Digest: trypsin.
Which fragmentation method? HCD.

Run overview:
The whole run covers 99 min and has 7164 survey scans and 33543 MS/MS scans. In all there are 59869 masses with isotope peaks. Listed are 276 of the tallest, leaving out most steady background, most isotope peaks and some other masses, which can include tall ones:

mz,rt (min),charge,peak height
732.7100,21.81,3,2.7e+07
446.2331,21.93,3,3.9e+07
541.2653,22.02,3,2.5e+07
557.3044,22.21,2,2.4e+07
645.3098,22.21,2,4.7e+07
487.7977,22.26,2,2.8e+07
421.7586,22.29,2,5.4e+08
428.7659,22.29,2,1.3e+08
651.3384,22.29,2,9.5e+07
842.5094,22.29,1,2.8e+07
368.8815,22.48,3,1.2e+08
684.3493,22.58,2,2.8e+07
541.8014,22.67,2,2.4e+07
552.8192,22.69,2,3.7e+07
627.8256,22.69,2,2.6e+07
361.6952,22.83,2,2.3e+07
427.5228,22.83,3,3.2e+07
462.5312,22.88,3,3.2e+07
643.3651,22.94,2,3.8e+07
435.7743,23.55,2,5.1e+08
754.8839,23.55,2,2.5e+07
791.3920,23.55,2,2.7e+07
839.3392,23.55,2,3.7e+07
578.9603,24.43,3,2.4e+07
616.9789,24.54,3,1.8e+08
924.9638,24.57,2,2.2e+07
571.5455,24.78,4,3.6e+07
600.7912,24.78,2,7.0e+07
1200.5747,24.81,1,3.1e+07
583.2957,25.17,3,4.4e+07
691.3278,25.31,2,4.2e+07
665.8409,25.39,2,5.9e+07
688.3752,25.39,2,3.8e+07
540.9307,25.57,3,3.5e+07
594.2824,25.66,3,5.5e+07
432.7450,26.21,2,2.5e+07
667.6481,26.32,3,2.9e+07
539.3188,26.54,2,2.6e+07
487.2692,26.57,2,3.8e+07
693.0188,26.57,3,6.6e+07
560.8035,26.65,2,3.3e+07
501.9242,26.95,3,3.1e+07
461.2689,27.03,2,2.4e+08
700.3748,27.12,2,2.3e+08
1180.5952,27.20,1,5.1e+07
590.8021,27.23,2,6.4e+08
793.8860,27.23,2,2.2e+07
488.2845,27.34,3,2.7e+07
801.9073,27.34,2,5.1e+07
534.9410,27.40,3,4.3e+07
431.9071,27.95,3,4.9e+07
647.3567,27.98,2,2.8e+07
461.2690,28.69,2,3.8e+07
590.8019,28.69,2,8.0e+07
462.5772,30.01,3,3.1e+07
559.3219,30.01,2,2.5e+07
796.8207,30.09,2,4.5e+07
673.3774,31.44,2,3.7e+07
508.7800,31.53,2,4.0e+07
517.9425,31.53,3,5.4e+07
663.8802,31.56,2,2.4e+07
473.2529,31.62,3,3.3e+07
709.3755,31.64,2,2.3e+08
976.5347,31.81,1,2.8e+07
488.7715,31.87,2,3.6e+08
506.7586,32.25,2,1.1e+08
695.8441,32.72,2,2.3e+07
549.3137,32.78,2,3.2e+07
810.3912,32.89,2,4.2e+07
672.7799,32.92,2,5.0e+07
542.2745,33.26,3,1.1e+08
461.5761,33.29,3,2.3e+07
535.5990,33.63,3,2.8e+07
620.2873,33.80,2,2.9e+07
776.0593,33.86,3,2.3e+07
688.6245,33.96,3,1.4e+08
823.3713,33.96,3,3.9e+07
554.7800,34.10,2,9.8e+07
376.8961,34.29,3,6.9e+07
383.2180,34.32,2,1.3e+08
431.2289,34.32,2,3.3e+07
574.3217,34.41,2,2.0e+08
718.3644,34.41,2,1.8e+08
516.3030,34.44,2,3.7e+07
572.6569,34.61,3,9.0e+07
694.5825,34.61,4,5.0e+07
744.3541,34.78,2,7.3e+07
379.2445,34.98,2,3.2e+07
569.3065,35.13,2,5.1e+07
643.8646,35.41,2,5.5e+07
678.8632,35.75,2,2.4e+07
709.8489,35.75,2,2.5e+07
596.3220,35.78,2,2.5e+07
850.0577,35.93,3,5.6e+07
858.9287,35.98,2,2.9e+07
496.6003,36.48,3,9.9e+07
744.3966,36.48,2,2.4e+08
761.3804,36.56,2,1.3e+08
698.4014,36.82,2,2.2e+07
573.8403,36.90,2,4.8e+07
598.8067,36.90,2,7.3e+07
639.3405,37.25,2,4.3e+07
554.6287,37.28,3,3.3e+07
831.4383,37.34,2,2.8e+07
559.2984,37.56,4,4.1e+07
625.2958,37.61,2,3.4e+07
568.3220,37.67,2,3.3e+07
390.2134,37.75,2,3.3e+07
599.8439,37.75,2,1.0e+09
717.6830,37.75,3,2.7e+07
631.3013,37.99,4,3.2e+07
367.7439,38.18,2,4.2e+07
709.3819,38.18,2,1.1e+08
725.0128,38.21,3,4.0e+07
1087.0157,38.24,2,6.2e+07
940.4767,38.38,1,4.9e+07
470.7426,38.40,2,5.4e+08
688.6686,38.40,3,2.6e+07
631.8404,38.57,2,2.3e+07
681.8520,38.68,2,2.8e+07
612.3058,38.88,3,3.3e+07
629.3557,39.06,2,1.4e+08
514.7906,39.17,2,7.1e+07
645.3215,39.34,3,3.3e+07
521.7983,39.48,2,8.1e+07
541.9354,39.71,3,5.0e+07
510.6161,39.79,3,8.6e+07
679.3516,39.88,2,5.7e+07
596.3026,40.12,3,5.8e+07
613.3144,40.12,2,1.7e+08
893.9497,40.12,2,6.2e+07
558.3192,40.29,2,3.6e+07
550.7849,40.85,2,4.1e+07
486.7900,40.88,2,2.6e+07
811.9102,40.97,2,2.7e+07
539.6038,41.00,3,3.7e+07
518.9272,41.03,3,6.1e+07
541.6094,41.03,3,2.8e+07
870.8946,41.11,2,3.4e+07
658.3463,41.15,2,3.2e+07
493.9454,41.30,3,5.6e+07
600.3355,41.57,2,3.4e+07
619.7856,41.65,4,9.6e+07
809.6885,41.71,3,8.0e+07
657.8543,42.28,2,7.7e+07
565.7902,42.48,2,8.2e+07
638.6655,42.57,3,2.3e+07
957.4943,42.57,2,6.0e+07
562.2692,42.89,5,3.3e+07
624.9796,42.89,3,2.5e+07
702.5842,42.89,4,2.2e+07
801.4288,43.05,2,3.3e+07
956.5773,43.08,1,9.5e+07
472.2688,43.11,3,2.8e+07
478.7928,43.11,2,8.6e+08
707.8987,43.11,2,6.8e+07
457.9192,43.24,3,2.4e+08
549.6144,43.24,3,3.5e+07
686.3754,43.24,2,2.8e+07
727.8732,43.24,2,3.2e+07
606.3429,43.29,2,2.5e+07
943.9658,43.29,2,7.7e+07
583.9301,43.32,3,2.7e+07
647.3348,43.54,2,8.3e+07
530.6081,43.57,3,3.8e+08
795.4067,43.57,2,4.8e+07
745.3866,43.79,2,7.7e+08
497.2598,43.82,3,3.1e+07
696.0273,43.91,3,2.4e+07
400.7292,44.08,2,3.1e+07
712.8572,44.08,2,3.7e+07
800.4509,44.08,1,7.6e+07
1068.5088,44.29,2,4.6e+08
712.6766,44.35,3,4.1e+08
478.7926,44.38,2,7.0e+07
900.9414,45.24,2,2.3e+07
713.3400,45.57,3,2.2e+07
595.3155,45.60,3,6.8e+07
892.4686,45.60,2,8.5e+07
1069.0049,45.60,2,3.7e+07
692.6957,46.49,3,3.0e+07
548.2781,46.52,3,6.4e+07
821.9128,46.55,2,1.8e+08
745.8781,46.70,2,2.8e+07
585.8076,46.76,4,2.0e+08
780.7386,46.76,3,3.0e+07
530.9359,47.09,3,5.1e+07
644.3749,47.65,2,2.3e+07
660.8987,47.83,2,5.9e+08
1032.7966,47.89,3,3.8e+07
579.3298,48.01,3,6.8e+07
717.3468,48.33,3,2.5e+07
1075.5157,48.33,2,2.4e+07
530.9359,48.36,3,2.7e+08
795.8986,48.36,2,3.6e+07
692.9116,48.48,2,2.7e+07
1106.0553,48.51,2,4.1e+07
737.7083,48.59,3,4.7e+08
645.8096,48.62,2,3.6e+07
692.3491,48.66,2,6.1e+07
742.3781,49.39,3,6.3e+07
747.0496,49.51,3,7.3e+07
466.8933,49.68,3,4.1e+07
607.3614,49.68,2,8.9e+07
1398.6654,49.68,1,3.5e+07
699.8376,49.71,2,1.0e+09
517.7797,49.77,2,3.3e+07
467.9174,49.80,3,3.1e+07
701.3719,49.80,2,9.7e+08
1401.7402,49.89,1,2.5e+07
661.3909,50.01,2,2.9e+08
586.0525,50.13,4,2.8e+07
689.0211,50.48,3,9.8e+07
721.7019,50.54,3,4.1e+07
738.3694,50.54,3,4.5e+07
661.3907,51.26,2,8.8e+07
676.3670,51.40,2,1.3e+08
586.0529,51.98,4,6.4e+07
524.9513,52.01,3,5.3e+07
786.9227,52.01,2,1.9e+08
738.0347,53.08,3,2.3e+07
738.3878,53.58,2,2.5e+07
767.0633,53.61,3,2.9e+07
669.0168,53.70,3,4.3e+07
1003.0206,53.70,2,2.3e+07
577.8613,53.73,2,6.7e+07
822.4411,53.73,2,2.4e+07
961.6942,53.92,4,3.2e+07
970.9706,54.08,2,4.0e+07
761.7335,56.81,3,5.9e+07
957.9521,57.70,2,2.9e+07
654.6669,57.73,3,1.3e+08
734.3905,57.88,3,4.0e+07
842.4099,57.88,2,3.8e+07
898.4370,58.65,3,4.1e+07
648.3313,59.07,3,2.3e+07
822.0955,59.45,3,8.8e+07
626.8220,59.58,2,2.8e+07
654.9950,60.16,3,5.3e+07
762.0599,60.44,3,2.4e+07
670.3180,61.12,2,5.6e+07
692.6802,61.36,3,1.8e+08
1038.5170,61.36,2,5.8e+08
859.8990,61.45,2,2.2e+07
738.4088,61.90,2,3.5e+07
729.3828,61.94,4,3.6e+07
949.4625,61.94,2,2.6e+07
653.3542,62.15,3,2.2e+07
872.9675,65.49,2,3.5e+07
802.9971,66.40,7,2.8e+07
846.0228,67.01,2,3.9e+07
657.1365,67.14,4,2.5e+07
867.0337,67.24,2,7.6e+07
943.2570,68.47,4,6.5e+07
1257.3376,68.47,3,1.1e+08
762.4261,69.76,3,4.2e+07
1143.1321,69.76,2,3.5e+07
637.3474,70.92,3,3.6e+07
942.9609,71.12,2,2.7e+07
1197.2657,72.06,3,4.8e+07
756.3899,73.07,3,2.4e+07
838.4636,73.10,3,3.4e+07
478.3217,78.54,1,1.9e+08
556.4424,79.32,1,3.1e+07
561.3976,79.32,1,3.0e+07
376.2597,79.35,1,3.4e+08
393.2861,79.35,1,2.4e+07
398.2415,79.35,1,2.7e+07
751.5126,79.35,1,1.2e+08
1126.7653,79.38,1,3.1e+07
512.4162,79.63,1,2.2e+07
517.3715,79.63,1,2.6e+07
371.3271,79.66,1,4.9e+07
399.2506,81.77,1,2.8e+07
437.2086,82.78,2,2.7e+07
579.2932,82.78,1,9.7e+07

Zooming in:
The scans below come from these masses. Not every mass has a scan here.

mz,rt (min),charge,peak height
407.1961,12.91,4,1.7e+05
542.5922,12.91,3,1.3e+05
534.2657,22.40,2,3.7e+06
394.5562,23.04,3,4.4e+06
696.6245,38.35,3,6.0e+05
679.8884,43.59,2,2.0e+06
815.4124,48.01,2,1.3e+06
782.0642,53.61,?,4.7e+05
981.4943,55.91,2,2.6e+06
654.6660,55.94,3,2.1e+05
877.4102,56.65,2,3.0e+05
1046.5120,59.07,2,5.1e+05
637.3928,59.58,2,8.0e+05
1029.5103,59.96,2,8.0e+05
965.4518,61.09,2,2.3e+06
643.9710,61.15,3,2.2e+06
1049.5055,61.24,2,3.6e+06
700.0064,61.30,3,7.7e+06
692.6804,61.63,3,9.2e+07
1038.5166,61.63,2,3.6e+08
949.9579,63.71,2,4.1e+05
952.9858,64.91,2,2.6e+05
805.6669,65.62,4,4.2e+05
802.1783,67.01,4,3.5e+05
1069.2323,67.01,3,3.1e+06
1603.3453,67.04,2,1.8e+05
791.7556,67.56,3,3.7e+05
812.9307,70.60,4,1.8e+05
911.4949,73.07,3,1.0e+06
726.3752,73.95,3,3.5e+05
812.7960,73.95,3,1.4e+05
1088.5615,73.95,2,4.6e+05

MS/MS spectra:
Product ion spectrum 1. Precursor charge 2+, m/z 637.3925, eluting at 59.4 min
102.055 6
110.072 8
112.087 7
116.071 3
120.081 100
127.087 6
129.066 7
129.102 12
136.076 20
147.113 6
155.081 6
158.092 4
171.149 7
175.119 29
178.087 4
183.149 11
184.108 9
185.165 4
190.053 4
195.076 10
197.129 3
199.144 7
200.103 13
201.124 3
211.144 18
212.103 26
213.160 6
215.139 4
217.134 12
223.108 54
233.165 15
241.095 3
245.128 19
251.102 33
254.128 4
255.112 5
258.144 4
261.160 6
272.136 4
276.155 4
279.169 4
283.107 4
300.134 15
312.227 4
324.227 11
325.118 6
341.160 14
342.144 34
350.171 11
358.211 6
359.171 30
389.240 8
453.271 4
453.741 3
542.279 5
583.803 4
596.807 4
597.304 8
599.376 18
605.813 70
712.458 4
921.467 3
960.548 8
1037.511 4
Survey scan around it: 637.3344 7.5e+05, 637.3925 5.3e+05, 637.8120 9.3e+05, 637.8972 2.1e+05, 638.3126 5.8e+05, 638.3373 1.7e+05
Possible peptides:
  SYVVIIPIIEK - 99%
Interpreted peaks: 147.113: y1 | 276.155: y2 | 389.240: y3 | 599.376: y5 | 712.458: y6 | 251.102: b2 | 350.171: b3 | 129.102: y1-H2O | 258.144: y2-H2O | 223.108: a2 | 312.227: int(VVI) | 324.227: int(IIP) | 453.271: int(PIIE) | 102.055: imm E | 136.076: imm Y

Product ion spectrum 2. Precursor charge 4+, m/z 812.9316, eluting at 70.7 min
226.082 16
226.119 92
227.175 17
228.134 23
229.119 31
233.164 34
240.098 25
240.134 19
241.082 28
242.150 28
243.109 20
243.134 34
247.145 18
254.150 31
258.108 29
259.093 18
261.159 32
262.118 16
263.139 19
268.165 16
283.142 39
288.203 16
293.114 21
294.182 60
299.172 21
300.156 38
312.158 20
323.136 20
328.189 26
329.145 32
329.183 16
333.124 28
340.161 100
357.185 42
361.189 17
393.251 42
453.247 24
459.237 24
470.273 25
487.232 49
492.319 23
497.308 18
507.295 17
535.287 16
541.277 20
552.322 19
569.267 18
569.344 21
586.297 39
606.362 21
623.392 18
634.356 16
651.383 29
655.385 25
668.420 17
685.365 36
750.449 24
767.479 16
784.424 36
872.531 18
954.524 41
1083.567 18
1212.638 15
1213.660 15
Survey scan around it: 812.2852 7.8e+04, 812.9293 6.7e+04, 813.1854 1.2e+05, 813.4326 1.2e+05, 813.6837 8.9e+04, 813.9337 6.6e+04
Possible peptides:
  K[Carbamyl]GQLVVVPQNFVVAEQAGEEEGLEYVVFK - 40%
  none of these - 60%
Interpreted peaks: 294.182: y2 | 393.251: y3 | 492.319: y4 | 655.385: y5 | 328.189: y5++ | 784.424: y6 | 954.524: y8 | 1083.567: y9 | 1212.638: y10 | 357.185: b3 | 470.273: b4 | 569.344: b5 | 668.420: b6 | 767.479: b7 | 340.161: b3-NH3 | 453.247: b4-NH3 | 552.322: b5-NH3 | 651.383: b6-NH3 | 750.449: b7-NH3 | 240.098: int(AGE-H2O) | 258.108: int(AGE) | 299.172: int(GQL) | 300.156: int(VAE) | 329.145: int(AEQ) | 361.189: int(NFV) | 487.232: int(PQNF) | 586.297: int(PQNFV) | 685.365: int(PQNFVV)

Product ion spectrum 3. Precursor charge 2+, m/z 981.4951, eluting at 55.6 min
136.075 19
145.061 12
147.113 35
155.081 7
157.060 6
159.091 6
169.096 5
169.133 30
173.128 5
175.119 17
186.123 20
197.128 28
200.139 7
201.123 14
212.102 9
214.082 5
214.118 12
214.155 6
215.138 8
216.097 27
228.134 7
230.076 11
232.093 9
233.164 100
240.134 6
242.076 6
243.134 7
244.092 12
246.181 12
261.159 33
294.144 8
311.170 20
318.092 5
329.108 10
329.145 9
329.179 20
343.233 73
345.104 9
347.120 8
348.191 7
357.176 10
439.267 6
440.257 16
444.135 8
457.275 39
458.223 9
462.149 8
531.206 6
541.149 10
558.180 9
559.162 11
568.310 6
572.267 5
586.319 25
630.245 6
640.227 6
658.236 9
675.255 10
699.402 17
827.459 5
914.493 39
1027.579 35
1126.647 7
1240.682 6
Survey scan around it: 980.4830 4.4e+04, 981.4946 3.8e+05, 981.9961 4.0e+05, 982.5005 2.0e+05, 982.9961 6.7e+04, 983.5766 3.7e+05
Possible peptides:
  FLSGSDDNVISQIENPVK - 99%
Interpreted peaks: 147.113: y1 | 246.181: y2 | 343.233: y3 | 457.275: y4 | 586.319: y5 | 699.402: y6 | 827.459: y7 | 914.493: y8 | 1027.579: y9 | 1126.647: y10 | 1240.682: y11 | 261.159: b2 | 348.191: b3 | 439.267: y4-H2O | 568.310: y5-H2O | 233.164: a2 | 145.061: int(SG) | 169.133: int(PV-CO) | 173.128: int(LS-CO) | 186.123: int(NV-CO) | 197.128: int(PV) | 201.123: int(LS) | 212.102: int(NP) | 214.082: int(SGS-H2O) | 214.118: int(NV) | 215.138: int(IE-CO) | 216.097: int(SQ) | 230.076: int(DN) | 232.093: int(SGS) | 243.134: int(IE) | 244.092: int(EN) | 311.170: int(NPV) | 318.092: int(SDD) | 329.145: int(DNV) | 329.179: int(ISQ) | 345.104: int(DDN) | 347.120: int(SGSD) | 357.176: int(IEN) | 458.223: int(SQIE)

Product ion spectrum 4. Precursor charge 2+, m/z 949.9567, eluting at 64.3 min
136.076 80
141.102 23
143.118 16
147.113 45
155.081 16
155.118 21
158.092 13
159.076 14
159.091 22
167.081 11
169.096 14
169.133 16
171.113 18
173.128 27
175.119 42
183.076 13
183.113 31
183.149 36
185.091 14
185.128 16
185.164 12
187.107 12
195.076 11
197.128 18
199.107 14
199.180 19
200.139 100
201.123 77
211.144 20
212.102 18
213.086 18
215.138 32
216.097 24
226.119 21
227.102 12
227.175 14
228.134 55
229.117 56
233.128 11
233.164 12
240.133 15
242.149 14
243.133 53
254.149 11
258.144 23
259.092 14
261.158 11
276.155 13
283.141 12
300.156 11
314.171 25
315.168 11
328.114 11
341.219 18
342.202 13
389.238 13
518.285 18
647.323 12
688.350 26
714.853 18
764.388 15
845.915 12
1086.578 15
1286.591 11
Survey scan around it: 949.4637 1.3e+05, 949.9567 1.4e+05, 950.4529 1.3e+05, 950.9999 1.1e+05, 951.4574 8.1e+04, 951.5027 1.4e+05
Possible peptides:
  N[Deamidated]ILEAAFNTNYEEIEK - 60%
  NILEAAFNTDYEEIEK - 30%
More than one peptide fits the precursor and some of the fragments.
Interpreted peaks, taking the likeliest candidate: 147.113: y1 | 276.155: y2 | 389.238: y3 | 518.285: y4 | 647.323: y5 | 1286.591: y10 | 229.117: b2 | 342.202: b3 | 258.144: y2-H2O | 201.123: a2 | 314.171: int(LEA) | 136.076: imm Y

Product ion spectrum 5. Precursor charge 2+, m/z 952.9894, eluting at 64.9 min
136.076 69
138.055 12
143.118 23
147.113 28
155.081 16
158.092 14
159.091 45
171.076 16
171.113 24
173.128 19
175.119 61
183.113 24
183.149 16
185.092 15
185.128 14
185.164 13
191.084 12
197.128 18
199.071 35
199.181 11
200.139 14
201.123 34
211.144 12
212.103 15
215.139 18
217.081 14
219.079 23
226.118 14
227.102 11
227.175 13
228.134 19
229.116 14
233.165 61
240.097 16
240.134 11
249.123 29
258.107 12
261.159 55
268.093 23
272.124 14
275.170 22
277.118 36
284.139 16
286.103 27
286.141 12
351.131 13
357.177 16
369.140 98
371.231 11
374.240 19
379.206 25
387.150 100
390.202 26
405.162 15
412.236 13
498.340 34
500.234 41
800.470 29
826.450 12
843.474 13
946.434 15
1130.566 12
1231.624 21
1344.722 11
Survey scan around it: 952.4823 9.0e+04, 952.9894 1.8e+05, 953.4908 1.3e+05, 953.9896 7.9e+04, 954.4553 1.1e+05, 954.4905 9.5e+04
Possible peptides:
  IFEVGDIAILDDNDVGAK isolated at M+1 - 75%
  none of these - 25%
Interpreted peaks: 147.113: y1 | 275.170: y3 | 374.240: y4 | 1130.566: y11 | 261.159: b2 | 390.202: b3 | 200.139: y2-H2O | 201.123: y2-NH3 | 233.165: a2

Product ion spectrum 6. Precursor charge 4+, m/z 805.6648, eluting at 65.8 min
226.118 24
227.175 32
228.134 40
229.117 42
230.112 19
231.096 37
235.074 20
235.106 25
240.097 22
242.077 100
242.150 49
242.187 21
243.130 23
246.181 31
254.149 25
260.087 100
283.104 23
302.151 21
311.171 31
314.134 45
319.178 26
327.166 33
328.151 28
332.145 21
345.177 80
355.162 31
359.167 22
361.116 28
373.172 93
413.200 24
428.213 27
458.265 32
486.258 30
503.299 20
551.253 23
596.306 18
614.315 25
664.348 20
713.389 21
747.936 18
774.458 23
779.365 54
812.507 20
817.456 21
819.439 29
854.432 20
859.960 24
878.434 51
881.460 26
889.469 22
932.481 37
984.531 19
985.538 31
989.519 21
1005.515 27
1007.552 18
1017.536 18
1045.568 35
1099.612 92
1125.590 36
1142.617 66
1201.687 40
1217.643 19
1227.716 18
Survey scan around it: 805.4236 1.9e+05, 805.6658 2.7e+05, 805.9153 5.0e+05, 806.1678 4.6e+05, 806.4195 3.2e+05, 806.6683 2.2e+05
Possible peptides:
  GSDILGAVTETVSDIGSSM[Oxidation]IKPIDNANTK[Carbamyl]VK - 30%
  none of these - 70%
Interpreted peaks: 246.181: y2 | 817.456: y7 | 932.481: y8 | 1045.568: y9 | 1142.617: y10 | 881.460: y16++ | 260.087: b3 | 373.172: b4 | 486.258: b5 | 614.315: b7 | 713.389: b8 | 242.077: b3-H2O | 355.162: b4-H2O | 596.306: b7-H2O | 1125.590: b12-H2O | 345.177: a4 | 458.265: a5 | 228.134: int(GAV) | 242.150: int(LGA) | 314.134: int(TET-H2O) | 332.145: int(TET)

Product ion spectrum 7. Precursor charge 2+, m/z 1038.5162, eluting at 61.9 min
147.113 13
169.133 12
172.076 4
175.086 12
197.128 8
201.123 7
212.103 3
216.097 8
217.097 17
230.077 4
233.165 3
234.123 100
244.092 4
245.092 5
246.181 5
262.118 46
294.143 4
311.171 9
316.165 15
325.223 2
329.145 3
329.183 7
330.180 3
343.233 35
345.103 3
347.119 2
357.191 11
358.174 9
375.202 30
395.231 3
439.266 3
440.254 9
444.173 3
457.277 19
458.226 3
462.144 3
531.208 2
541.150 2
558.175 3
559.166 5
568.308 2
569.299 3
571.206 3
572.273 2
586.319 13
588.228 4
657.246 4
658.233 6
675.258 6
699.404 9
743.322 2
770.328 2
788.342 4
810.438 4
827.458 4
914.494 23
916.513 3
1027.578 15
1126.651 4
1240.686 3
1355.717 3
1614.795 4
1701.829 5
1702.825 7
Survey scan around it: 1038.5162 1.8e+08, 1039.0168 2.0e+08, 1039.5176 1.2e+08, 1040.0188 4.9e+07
Relative to scan 3, this peptide measures about 114.04 Da heavier. Shared peaks include scan 3's y4, y5, y6, y7, y8, y9, y10 and y11. Moved by the same mass: scan 3's b2 to 375.202 (b3 here).
Possible peptides:
  NFLSGSDDNVISQIENPVK - 99%
Interpreted peaks: 147.113: y1 | 246.181: y2 | 343.233: y3 | 457.277: y4 | 586.319: y5 | 699.404: y6 | 827.458: y7 | 914.494: y8 | 1027.578: y9 | 1126.651: y10 | 1240.686: y11 | 1355.717: y12 | 1614.795: y15 | 1701.829: y16 | 262.118: b2 | 375.202: b3 | 325.223: y3-H2O | 439.266: y4-H2O | 440.254: y4-NH3 | 568.308: y5-H2O | 810.438: y7-NH3 | 245.092: b2-NH3 | 357.191: b3-H2O | 358.174: b3-NH3 | 234.123: a2 | 169.133: int(PV-CO) | 197.128: int(PV) | 201.123: int(LS) | 212.103: int(NP) | 216.097: int(SQ) | 230.077: int(DN) | 244.092: int(EN) | 311.171: int(NPV) | 329.145: int(DNV) | 329.183: int(ISQ) | 345.103: int(DDN) | 347.119: int(SGSD) | 444.173: int(DDNV) | 458.226: int(SQIE) | 1702.825: y16 isotope

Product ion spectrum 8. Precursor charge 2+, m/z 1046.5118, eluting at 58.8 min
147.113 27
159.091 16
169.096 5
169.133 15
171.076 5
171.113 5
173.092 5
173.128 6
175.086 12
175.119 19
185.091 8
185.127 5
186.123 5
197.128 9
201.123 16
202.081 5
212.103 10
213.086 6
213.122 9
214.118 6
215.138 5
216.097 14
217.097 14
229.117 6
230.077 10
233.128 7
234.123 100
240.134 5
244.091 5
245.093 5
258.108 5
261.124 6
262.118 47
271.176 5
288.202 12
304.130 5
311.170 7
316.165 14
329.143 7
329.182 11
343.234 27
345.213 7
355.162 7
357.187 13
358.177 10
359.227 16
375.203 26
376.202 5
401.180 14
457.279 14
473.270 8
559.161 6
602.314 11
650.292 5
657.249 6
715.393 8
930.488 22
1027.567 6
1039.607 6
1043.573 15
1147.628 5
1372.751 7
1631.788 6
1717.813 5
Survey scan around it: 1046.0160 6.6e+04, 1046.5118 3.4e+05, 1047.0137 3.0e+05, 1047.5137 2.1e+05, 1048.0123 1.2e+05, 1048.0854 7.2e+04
Against scan 7, this peptide measures about 15.99 Da heavier. Shared peaks include scan 7's b2, b3 and y1. Shifted by that mass: scan 7's y3 to 359.227, y4 to 473.270, y5 to 602.314, y6 to 715.393, y8 to 930.488.
Possible peptides:
  NFLSGSDDNVISQIENP[Oxidation]VK - 70%
  none of these - 30%
Interpreted peaks: 147.113: y1 | 359.227: y3 | 473.270: y4 | 602.314: y5 | 715.393: y6 | 930.488: y8 | 1043.573: y9 | 1717.813: y16 | 262.118: b2 | 375.203: b3 | 245.093: b2-NH3 | 357.187: b3-H2O | 358.177: b3-NH3 | 234.123: a2 | 173.128: int(LS-CO) | 185.127: int(P[Oxidation]V-CO) | 186.123: int(NV-CO) | 201.123: int(LS) | 202.081: int(DN-CO) | 213.122: int(P[Oxidation]V) | 214.118: int(NV) | 216.097: int(SQ) | 230.077: int(DN) | 244.091: int(EN) | 311.170: int(ISQ-H2O) | 329.143: int(DNV) | 329.182: int(ISQ)

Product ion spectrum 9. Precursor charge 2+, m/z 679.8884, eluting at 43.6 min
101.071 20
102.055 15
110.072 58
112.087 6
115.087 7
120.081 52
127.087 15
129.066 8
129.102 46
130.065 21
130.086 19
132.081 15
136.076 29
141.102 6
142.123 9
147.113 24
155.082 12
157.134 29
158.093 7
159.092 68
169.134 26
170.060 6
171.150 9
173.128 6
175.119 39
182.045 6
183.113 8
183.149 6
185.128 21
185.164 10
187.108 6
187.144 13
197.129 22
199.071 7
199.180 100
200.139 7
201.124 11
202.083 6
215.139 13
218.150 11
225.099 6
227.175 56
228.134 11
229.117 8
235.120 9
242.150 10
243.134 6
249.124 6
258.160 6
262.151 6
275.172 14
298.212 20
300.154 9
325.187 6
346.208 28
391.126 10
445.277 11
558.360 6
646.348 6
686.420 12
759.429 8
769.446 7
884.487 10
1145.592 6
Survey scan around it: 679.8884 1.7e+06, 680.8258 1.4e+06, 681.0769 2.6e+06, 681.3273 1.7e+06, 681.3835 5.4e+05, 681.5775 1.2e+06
Possible peptides:
  LIALDM[Oxidation]GALVAGAK - 99%
Interpreted peaks: 147.113: y1 | 218.150: y2 | 275.172: y3 | 346.208: y4 | 445.277: y5 | 558.360: y6 | 686.420: y8 | 227.175: b2 | 298.212: b3 | 129.102: y1-H2O | 130.086: y1-NH3 | 200.139: y2-H2O | 201.124: y2-NH3 | 884.487: y10-CH4SO | 199.180: a2 | 228.134: int(VAG) | 242.150: int(GAL) | 300.154: int(ALD) | 391.126: int(DM[Oxidation]GA)

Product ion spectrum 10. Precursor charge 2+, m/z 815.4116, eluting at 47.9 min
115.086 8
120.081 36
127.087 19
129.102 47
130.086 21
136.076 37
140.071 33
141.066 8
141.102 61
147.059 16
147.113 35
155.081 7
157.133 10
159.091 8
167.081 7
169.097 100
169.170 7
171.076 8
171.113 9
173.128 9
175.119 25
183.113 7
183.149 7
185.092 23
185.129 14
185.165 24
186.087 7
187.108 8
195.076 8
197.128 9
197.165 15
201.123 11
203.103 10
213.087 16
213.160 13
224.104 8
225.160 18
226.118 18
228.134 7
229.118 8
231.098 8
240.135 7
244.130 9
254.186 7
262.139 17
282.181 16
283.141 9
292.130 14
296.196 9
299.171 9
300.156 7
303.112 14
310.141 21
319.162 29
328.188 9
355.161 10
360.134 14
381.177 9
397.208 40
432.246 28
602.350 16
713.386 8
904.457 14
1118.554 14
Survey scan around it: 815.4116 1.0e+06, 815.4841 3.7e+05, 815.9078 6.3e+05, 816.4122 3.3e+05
Possible peptides:
  ETPAIDVC[Propionamide]QGLLGDK - 75%
  none of these - 25%
Interpreted peaks: 147.113: y1 | 262.139: y2 | 319.162: y3 | 432.246: y4 | 602.350: y6 | 904.457: y8 | 1118.554: y10 | 231.098: b2 | 129.102: y1-H2O | 130.086: y1-NH3 | 244.130: y2-H2O | 713.386: y7-NH3 | 213.087: b2-H2O | 310.141: b3-H2O | 381.177: b4-H2O | 203.103: a2 | 300.156: a3 | 282.181: int(PAI) | 299.171: int(QGL) | 328.188: int(IDV) | 360.134: int(C[Propionamide]QG) | 397.208: int(PAID)

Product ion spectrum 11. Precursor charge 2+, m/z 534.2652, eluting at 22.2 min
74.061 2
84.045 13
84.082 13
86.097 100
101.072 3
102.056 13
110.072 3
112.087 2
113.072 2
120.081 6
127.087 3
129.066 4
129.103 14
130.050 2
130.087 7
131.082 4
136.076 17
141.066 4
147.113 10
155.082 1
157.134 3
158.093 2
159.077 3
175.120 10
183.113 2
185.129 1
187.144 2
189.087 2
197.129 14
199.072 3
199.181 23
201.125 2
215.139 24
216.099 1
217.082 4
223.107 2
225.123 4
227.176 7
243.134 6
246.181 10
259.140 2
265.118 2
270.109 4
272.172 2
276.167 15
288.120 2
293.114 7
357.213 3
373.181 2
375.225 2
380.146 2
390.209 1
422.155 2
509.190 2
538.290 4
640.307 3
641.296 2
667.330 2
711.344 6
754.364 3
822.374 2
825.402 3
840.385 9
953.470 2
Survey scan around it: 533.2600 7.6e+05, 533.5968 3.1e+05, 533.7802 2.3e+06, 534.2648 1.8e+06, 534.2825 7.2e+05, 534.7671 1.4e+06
Possible peptides:
  ELASEYEVK - 99%
Interpreted peaks: 147.113: y1 | 246.181: y2 | 375.225: y3 | 538.290: y4 | 667.330: y5 | 754.364: y6 | 825.402: y7 | 243.134: b2 | 129.103: y1-H2O | 130.087: y1-NH3 | 357.213: y3-H2O | 225.123: b2-H2O | 102.056: a1 | 215.139: a2 | 131.082: int(AS-CO) | 141.066: int(AS-H2O) | 157.134: int(LA-CO) | 159.077: int(AS) | 185.129: int(LA) | 189.087: int(SE-CO) | 199.072: int(SE-H2O) | 217.082: int(SE) | 265.118: int(EY-CO) | 270.109: int(ASE-H2O) | 288.120: int(ASE) | 293.114: int(EY) | 380.146: int(SEY) | 422.155: int(EYE) | 509.190: int(SEYE) | 84.045: imm E-H2O | 84.082: imm K-NH3 | 86.097: imm L/I | 136.076: imm Y

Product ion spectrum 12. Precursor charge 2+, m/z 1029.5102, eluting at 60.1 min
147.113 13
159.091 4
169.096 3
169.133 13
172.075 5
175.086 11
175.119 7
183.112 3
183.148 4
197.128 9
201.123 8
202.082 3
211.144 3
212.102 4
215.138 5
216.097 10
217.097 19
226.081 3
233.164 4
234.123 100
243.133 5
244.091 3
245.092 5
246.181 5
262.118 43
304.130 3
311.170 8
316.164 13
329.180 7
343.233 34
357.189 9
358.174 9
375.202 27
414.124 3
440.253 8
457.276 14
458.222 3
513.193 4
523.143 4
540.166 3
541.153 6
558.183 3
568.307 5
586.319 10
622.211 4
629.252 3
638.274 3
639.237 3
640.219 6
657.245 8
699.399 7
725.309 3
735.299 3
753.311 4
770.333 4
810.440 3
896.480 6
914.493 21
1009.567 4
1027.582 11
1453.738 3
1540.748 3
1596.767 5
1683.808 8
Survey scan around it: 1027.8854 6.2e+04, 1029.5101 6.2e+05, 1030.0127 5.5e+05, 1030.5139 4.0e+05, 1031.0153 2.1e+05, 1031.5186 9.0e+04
Possible peptides:
  NFLSGSD[Dehydrated]DNVISQIENPVK - 35%
  NFLSGSDD[Dehydrated]NVISQIENPVK - 35%
  NFLSGS[Dehydrated]DDNVISQIENPVK - 10%
  none of these - 20%
Positional isomers that this scan does not fully resolve.
Interpreted peaks, taking the likeliest candidate: 147.113: y1 | 246.181: y2 | 343.233: y3 | 457.276: y4 | 586.319: y5 | 699.399: y6 | 914.493: y8 | 1027.582: y9 | 1683.808: y16 | 262.118: b2 | 375.202: b3 | 440.253: y4-NH3 | 568.307: y5-H2O | 810.440: y7-NH3 | 896.480: y8-H2O | 1009.567: y9-H2O | 245.092: b2-NH3 | 357.189: b3-H2O | 358.174: b3-NH3 | 234.123: a2 | 169.133: int(PV-CO) | 183.112: int(LS-H2O) | 197.128: int(PV) | 201.123: int(LS) | 212.102: int(NP) | 215.138: int(IE-CO) | 216.097: int(SQ) | 226.081: int(EN-H2O) | 243.133: int(IE) | 244.091: int(EN) | 311.170: int(NPV) | 329.180: int(ISQ) | 414.124: int(SD[Dehydrated]DN) | 458.222: int(SQIE)

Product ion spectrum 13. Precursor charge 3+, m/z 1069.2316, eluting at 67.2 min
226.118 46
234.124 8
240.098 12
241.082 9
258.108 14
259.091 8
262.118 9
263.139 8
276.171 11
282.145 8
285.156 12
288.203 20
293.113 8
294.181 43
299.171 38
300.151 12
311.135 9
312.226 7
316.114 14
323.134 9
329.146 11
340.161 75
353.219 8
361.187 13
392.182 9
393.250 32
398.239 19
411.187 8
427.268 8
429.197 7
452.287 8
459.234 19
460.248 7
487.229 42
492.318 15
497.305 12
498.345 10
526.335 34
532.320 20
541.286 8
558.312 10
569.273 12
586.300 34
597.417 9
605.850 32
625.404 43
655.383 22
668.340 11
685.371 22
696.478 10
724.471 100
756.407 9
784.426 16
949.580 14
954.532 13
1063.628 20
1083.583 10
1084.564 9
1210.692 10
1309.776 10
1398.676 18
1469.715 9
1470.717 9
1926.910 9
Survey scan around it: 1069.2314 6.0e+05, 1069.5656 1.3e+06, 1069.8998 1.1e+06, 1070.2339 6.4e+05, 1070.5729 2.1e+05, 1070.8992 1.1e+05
Possible peptides:
  KGQLVVVPQNFVVAEQAGEEEGLEYVVFK - 99%
Interpreted peaks: 294.181: y2 | 393.250: y3 | 492.318: y4 | 655.383: y5 | 784.426: y6 | 954.532: y8 | 1083.583: y9 | 1398.676: y12 | 1469.715: y13 | 427.268: b4 | 526.335: b5 | 625.404: b6 | 724.471: b7 | 949.580: b9 | 1063.628: b10 | 532.320: b10++ | 1210.692: b11 | 605.850: b11++ | 1309.776: b12 | 276.171: y2-H2O | 696.478: a7 | 226.118: int(PQ) | 234.124: int(NF-CO) | 240.098: int(EQ-H2O) | 241.082: int(EE-H2O) | 258.108: int(EQ) | 259.091: int(EE) | 262.118: int(NF) | 263.139: int(YV) | 293.113: int(EY) | 299.171: int(GQL) | 311.135: int(AEQ-H2O) | 312.226: int(LVV) | 316.114: int(GEE) | 329.146: int(AEQ) | 340.161: int(PQN) | 361.187: int(NFV) | 392.182: int(EYV) | 398.239: int(GQLV) | 429.197: int(EEGL) | 487.229: int(PQNF) | 586.300: int(PQNFV) | 685.371: int(PQNFVV) | 1470.717: y13 isotope

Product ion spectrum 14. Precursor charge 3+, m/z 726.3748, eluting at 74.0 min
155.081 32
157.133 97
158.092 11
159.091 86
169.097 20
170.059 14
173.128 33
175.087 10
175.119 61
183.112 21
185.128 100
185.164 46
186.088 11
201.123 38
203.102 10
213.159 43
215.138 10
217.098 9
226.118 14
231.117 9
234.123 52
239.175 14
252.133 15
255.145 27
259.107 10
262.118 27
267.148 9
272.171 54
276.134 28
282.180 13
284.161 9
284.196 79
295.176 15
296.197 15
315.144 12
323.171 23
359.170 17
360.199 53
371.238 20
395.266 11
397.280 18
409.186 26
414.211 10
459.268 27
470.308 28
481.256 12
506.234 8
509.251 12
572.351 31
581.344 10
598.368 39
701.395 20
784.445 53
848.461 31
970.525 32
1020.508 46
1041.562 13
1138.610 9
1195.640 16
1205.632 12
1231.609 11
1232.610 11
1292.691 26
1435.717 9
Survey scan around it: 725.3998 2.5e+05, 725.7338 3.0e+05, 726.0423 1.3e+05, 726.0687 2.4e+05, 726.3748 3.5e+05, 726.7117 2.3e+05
Possible peptides:
  NFFQFTVPGPAWWQVVPR isolated at M+1 - 95%
Interpreted peaks: 175.119: y1 | 272.171: y2 | 371.238: y3 | 470.308: y4 | 598.368: y5 | 784.445: y6 | 970.525: y7 | 1041.562: y8 | 1138.610: y9 | 1195.640: y10 | 1292.691: y11 | 262.118: b2 | 409.186: b3 | 158.092: y1-NH3 | 255.145: y2-NH3 | 581.344: y5-NH3 | 234.123: a2 | 226.118: int(GPA) | 252.133: int(PGP) | 296.197: int(VVP) | 323.171: int(PGPA) | 414.211: int(WQV) | 509.251: int(PGPAW) | 159.091: imm W

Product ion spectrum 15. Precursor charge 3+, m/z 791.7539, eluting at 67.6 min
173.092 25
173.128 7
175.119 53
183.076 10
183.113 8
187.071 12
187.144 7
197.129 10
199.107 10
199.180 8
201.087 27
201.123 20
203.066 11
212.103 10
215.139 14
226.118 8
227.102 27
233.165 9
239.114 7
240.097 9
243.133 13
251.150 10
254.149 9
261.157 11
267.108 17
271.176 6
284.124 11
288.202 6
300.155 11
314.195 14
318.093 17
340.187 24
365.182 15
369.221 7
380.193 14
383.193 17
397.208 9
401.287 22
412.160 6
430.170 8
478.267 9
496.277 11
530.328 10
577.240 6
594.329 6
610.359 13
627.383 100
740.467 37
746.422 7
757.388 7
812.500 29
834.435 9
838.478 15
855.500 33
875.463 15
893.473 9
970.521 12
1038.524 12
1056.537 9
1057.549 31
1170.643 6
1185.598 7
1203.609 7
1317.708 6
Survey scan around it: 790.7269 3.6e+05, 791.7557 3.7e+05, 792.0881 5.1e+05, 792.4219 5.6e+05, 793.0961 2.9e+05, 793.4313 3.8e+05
Possible peptides:
  EAVTIIHEYFLSDDIPELIR - 90%
Interpreted peaks: 175.119: y1 | 288.202: y2 | 401.287: y3 | 530.328: y4 | 314.195: y5++ | 740.467: y6 | 855.500: y7 | 970.521: y8 | 1057.549: y9 | 1170.643: y10 | 1317.708: y11 | 201.087: b2 | 300.155: b3 | 893.473: b8 | 1056.537: b9 | 1203.609: b10 | 271.176: y2-NH3 | 610.359: y5-NH3 | 838.478: y7-NH3 | 183.076: b2-H2O | 383.193: b4-H2O | 496.277: b5-H2O | 746.422: b7-H2O | 875.463: b8-H2O | 1038.524: b9-H2O | 1185.598: b10-H2O | 173.092: a2 | 173.128: int(VT-CO) | 183.113: int(VT-H2O) | 187.144: int(TI-CO) | 197.129: int(TI-H2O) | 199.107: int(PE-CO) | 201.123: int(VT) | 203.066: int(SD) | 215.139: int(TI) | 227.102: int(PE) | 239.114: int(HE-CO) | 243.133: int(EL) | 251.150: int(IH) | 267.108: int(HE) | 318.093: int(SDD) | 340.187: int(IPE) | 380.193: int(IHE) | 412.160: int(HEY-H2O) | 430.170: int(HEY) | 577.240: int(HEYF)

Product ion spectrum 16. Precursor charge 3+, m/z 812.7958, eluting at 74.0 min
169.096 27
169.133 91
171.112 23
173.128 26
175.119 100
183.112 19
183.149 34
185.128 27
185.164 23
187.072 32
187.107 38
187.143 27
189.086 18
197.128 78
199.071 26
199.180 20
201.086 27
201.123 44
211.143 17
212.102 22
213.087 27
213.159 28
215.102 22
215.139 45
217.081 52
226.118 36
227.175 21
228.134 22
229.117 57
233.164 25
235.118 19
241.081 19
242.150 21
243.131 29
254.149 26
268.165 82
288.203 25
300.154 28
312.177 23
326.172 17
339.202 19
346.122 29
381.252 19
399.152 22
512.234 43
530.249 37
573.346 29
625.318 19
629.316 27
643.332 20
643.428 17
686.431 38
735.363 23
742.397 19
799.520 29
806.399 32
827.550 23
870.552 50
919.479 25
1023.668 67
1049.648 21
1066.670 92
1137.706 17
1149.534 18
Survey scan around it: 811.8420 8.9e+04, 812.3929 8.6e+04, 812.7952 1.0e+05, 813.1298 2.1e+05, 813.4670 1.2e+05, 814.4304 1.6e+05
Possible peptides:
  IDAETLVVSEELAPVAILNK[Carbamyl]IR - 90%
Interpreted peaks: 175.119: y1 | 288.203: y2 | 573.346: y4 | 686.431: y5 | 799.520: y6 | 870.552: y7 | 1066.670: y9 | 1137.706: y10 | 229.117: b2 | 300.154: b3 | 530.249: b5 | 643.332: b6 | 742.397: b7 | 1049.648: y9-NH3 | 512.234: b5-H2O | 625.318: b6-H2O | 201.123: a2 | 268.165: int(APV) | 339.202: int(APVA) | 346.122: int(SEE) | 381.252: int(LAPV)

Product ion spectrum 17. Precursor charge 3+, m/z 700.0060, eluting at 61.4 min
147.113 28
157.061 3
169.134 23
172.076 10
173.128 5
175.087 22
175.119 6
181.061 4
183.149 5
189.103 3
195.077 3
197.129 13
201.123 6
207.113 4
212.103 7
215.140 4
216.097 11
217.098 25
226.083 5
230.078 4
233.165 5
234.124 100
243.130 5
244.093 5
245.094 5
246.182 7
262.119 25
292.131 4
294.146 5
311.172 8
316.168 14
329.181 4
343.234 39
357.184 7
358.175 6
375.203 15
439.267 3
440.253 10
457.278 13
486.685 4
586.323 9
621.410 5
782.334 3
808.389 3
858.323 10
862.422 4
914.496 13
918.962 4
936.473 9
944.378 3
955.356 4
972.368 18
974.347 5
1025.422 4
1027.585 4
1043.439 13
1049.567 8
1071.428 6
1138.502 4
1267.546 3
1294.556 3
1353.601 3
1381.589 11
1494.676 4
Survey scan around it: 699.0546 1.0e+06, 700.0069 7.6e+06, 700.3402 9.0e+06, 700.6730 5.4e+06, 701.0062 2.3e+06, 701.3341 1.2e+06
Relative to scan 7, the neutral mass is about 21.98 Da heavier. Recurring here: that scan's b3, y1, y2, y3, y4, y5, y8 and y9.
Possible peptides:
  NFLSGSDDNVISQIENPVK, carrying a sodium ion in place of a proton (+21.982 Da) at an undetermined site - 90%
Interpreted peaks: 147.113: y1 | 246.182: y2 | 343.234: y3 | 457.278: y4 | 586.323: y5 | 914.496: y8 | 1027.585: y9 | 262.119: b2 | 375.203: b3 | 858.323: b8 | 972.368: b9 | 1071.428: b10 | 439.267: y4-H2O | 440.253: y4-NH3 | 245.094: b2-NH3 | 358.175: b3-NH3 | 1494.676: b14-H2O | 234.124: a2 | 944.378: a9 | 1043.439: a10 | 169.134: int(PV-CO) | 173.128: int(LS-CO) | 197.129: int(PV) | 201.123: int(LS) | 212.103: int(NP) | 216.097: int(SQ) | 226.083: int(EN-H2O) | 230.078: int(DN) | 244.093: int(EN) | 311.172: int(NPV) | 329.181: int(ISQ)

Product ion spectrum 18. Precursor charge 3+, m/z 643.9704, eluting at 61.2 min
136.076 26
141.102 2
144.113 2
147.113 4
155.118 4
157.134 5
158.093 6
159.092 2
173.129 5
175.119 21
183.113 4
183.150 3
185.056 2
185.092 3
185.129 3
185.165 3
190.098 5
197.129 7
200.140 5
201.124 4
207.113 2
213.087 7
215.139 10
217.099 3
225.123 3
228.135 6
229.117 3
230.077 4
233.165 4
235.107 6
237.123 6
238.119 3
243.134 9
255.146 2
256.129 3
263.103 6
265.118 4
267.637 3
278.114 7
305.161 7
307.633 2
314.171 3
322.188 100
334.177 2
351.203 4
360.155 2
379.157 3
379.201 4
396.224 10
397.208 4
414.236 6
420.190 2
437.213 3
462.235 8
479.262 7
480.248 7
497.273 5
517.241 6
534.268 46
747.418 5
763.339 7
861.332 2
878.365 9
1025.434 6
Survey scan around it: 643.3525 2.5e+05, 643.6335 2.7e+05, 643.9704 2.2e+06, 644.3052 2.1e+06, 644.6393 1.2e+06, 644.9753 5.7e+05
Possible peptides:
  ELK[Carbamyl]TYNIFDNDPDFR - 90%
Interpreted peaks: 175.119: y1 | 322.188: y2 | 437.213: y3 | 534.268: y4 | 267.637: y4++ | 763.339: y6 | 878.365: y7 | 1025.434: y8 | 243.134: b2 | 414.236: b3 | 158.093: y1-NH3 | 305.161: y2-NH3 | 420.190: y3-NH3 | 517.241: y4-NH3 | 861.332: y7-NH3 | 225.123: b2-H2O | 396.224: b3-H2O | 397.208: b3-NH3 | 497.273: b4-H2O | 215.139: a2 | 185.092: int(DP-CO) | 200.140: int(NI-CO) | 213.087: int(DP) | 228.135: int(NI) | 230.077: int(DN) | 235.107: int(FD-CO) | 237.123: int(TY-CO) | 263.103: int(FD) | 265.118: int(TY) | 278.114: int(YN) | 360.155: int(PDF) | 136.076: imm Y

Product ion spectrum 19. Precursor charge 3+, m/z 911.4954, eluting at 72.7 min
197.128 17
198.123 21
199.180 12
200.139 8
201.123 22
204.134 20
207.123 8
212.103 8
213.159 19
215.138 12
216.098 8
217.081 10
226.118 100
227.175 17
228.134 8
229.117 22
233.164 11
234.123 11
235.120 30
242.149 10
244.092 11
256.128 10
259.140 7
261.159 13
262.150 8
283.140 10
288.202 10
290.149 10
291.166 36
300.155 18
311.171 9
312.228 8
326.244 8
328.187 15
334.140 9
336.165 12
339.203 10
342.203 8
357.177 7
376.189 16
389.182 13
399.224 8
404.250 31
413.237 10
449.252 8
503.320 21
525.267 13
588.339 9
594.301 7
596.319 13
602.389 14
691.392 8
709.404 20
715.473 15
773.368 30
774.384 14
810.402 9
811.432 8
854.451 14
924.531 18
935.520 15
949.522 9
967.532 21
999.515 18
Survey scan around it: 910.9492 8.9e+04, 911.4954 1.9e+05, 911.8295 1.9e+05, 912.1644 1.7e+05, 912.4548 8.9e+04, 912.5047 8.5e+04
Possible peptides:
  SK[Carbamyl]PHTLFLPQYTDADFILVVLSGK - 30%
  none of these - 70%
Interpreted peaks: 204.134: y2 | 291.166: y3 | 404.250: y4 | 503.320: y5 | 602.389: y6 | 715.473: y7 | 259.140: b2 | 594.301: b5 | 854.451: b7 | 967.532: b8 | 949.522: b8-H2O | 312.228: int(LVV) | 326.244: int(ILV) | 334.140: int(ADF) | 336.165: int(PHT) | 339.203: int(LPQ) | 376.189: int(DFI) | 389.182: int(PQY) | 449.252: int(PHTL) | 596.319: int(PHTLF) | 709.404: int(PHTLFL)

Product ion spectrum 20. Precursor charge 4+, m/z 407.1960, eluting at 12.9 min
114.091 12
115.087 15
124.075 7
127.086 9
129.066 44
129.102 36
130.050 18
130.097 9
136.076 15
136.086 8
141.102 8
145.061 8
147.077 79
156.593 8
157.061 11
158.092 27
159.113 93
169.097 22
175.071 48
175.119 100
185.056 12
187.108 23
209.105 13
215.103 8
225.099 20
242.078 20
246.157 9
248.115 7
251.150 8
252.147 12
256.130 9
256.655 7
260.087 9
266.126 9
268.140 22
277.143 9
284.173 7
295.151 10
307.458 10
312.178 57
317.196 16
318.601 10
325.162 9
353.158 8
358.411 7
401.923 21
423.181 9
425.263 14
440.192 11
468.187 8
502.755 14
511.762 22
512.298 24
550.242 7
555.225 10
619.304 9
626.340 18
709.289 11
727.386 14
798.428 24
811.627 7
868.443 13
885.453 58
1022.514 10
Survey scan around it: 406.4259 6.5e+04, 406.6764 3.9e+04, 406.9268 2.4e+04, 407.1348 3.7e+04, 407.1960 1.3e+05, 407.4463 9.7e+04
Possible peptides:
  SSVDSGAHSATNSLHR - 99%
Interpreted peaks: 175.119: y1 | 312.178: y2 | 156.593: y2++ | 425.263: y3 | 512.298: y4 | 256.655: y4++ | 626.340: y5 | 727.386: y6 | 798.428: y7 | 885.453: y8 | 1022.514: y9 | 511.762: y9++ | 619.304: y12++ | 175.071: b2 | 158.092: y1-NH3 | 295.151: y2-NH3 | 502.755: y9-H2O++ | 157.061: b2-H2O | 256.130: b3-H2O | 147.077: a2 | 129.066: int(GA) | 145.061: int(SG) | 159.113: int(SV-CO) | 169.097: int(SV-H2O) | 187.108: int(SV) | 209.105: int(AH) | 215.103: int(VD) | 225.099: int(HS) | 242.078: int(DSG-H2O) | 251.150: int(LH) | 260.087: int(DSG) | 266.126: int(GAH) | 353.158: int(SGAH)

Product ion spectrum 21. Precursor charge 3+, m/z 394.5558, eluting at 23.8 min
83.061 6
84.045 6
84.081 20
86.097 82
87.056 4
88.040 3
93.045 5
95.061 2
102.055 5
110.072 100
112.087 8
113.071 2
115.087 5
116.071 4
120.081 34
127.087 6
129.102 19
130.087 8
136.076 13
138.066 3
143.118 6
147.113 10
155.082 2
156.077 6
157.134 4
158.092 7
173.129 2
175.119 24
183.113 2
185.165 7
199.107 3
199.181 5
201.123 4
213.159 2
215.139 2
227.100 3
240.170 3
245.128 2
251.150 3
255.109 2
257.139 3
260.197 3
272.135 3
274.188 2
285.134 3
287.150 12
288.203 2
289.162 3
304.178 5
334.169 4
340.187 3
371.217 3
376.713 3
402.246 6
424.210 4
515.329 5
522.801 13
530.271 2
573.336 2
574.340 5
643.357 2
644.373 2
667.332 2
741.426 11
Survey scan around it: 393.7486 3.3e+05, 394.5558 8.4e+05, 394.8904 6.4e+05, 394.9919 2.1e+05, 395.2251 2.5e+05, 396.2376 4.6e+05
Possible peptides:
  HFRPELLNR - 99%
Interpreted peaks: 175.119: y1 | 289.162: y2 | 402.246: y3 | 515.329: y4 | 644.373: y5 | 741.426: y6 | 371.217: y6++ | 522.801: y8++ | 285.134: b2 | 667.332: b5 | 334.169: b5++ | 158.092: y1-NH3 | 272.135: y2-NH3 | 424.210: b3-NH3 | 257.139: a2 | 304.178: int(FR) | 340.187: int(PEL) | 530.271: int(FRPE) | 84.045: imm E-H2O | 86.097: imm L/I | 87.056: imm N | 102.055: imm E | 110.072: imm H | 112.087: imm R-NH3 | 120.081: imm F

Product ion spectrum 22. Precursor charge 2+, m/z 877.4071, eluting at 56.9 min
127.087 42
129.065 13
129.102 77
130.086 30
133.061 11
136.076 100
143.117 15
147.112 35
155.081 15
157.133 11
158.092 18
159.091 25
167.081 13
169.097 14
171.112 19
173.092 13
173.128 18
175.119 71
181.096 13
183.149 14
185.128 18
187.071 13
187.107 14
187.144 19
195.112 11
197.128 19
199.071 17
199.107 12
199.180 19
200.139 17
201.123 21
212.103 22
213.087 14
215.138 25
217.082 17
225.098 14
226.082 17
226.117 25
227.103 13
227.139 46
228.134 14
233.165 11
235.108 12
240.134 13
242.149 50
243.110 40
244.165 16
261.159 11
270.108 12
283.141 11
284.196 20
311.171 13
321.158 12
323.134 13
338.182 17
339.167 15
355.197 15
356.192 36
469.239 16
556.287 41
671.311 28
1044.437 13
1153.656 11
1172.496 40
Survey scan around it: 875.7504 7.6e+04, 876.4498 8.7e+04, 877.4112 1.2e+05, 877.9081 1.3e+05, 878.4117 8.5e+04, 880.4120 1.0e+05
Possible peptides:
  [Acetyl]-ALQNIGAGNSDDAFYR - 99%
Interpreted peaks: 175.119: y1 | 338.182: y2 | 556.287: y4 | 671.311: y5 | 1044.437: y9 | 1172.496: y11 | 227.139: b2 | 355.197: b3 | 469.239: b4 | 158.092: y1-NH3 | 321.158: y2-NH3 | 242.149: int(IGA) | 243.110: int(AGN) | 356.192: int(LQN) | 136.076: imm Y

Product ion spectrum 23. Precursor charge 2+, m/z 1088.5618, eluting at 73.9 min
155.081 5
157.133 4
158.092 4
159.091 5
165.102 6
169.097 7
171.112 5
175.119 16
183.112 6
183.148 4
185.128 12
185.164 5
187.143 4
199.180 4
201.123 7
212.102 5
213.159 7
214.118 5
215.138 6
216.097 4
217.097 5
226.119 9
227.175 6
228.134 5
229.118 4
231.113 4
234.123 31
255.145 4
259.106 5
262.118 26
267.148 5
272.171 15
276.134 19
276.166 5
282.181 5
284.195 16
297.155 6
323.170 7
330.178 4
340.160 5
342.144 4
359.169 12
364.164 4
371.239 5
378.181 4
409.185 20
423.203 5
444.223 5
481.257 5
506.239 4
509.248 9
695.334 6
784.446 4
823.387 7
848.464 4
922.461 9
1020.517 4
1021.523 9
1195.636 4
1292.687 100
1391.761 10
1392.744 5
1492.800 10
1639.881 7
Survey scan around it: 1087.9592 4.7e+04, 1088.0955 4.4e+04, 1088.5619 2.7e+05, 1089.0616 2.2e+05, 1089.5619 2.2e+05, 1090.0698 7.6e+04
Possible peptides:
  NFFQFTVPGPAWWQVVPR - 99%
Interpreted peaks: 175.119: y1 | 272.171: y2 | 371.239: y3 | 784.446: y6 | 1195.636: y10 | 1292.687: y11 | 1391.761: y12 | 1492.800: y13 | 1639.881: y14 | 262.118: b2 | 409.185: b3 | 158.092: y1-NH3 | 255.145: y2-NH3 | 234.123: a2 | 155.081: int(PG) | 169.097: int(PA) | 183.112: int(TV-H2O) | 201.123: int(TV) | 226.119: int(GPA) | 228.134: int(QV) | 276.134: int(FQ) | 323.170: int(PGPA) | 423.203: int(FFQ) | 509.248: int(PGPAW) | 159.091: imm W

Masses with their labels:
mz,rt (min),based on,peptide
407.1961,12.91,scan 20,SSVDSGAHSATNSLHR
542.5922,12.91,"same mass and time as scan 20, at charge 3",SSVDSGAHSATNSLHR
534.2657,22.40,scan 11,ELASEYEVK
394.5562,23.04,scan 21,HFRPELLNR
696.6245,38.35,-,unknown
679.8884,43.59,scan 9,LIALDM[Oxidation]GALVAGAK
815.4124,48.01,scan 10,ETPAIDVC[Propionamide]QGLLGDK (uncertain)
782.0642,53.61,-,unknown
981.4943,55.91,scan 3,FLSGSDDNVISQIENPVK
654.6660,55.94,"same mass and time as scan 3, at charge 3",FLSGSDDNVISQIENPVK
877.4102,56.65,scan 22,[Acetyl]-ALQNIGAGNSDDAFYR
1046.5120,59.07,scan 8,NFLSGSDDNVISQIENP[Oxidation]VK (uncertain)
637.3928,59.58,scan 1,SYVVIIPIIEK
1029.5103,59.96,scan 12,NFLSGSD[Dehydrated]DNVISQIENPVK (site uncertain)
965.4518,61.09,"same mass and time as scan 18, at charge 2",ELK[Carbamyl]TYNIFDNDPDFR
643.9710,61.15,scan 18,ELK[Carbamyl]TYNIFDNDPDFR
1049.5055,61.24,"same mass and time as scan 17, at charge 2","NFLSGSDDNVISQIENPVK and a sodium ion in place of a proton (+21.982 Da), position not fixed by the fragments"
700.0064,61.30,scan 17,"NFLSGSDDNVISQIENPVK and a sodium ion in place of a proton (+21.982 Da), position not fixed by the fragments"
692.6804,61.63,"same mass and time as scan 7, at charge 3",NFLSGSDDNVISQIENPVK
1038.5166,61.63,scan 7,NFLSGSDDNVISQIENPVK
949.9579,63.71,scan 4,N[Deamidated]ILEAAFNTNYEEIEK (uncertain)
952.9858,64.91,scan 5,IFEVGDIAILDDNDVGAK isolated at M+1 (uncertain)
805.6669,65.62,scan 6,GSDILGAVTETVSDIGSSM[Oxidation]IKPIDNANTK[Carbamyl]VK (only a guess)
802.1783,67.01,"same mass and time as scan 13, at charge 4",KGQLVVVPQNFVVAEQAGEEEGLEYVVFK
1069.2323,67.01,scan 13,KGQLVVVPQNFVVAEQAGEEEGLEYVVFK
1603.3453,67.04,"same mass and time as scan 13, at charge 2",KGQLVVVPQNFVVAEQAGEEEGLEYVVFK
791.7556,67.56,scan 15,EAVTIIHEYFLSDDIPELIR
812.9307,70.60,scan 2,K[Carbamyl]GQLVVVPQNFVVAEQAGEEEGLEYVVFK (only a guess)
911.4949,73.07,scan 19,SK[Carbamyl]PHTLFLPQYTDADFILVVLSGK (only a guess)
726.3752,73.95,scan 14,NFFQFTVPGPAWWQVVPR isolated at M+1
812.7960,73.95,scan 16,IDAETLVVSEELAPVAILNK[Carbamyl]IR
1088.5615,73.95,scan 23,NFFQFTVPGPAWWQVVPR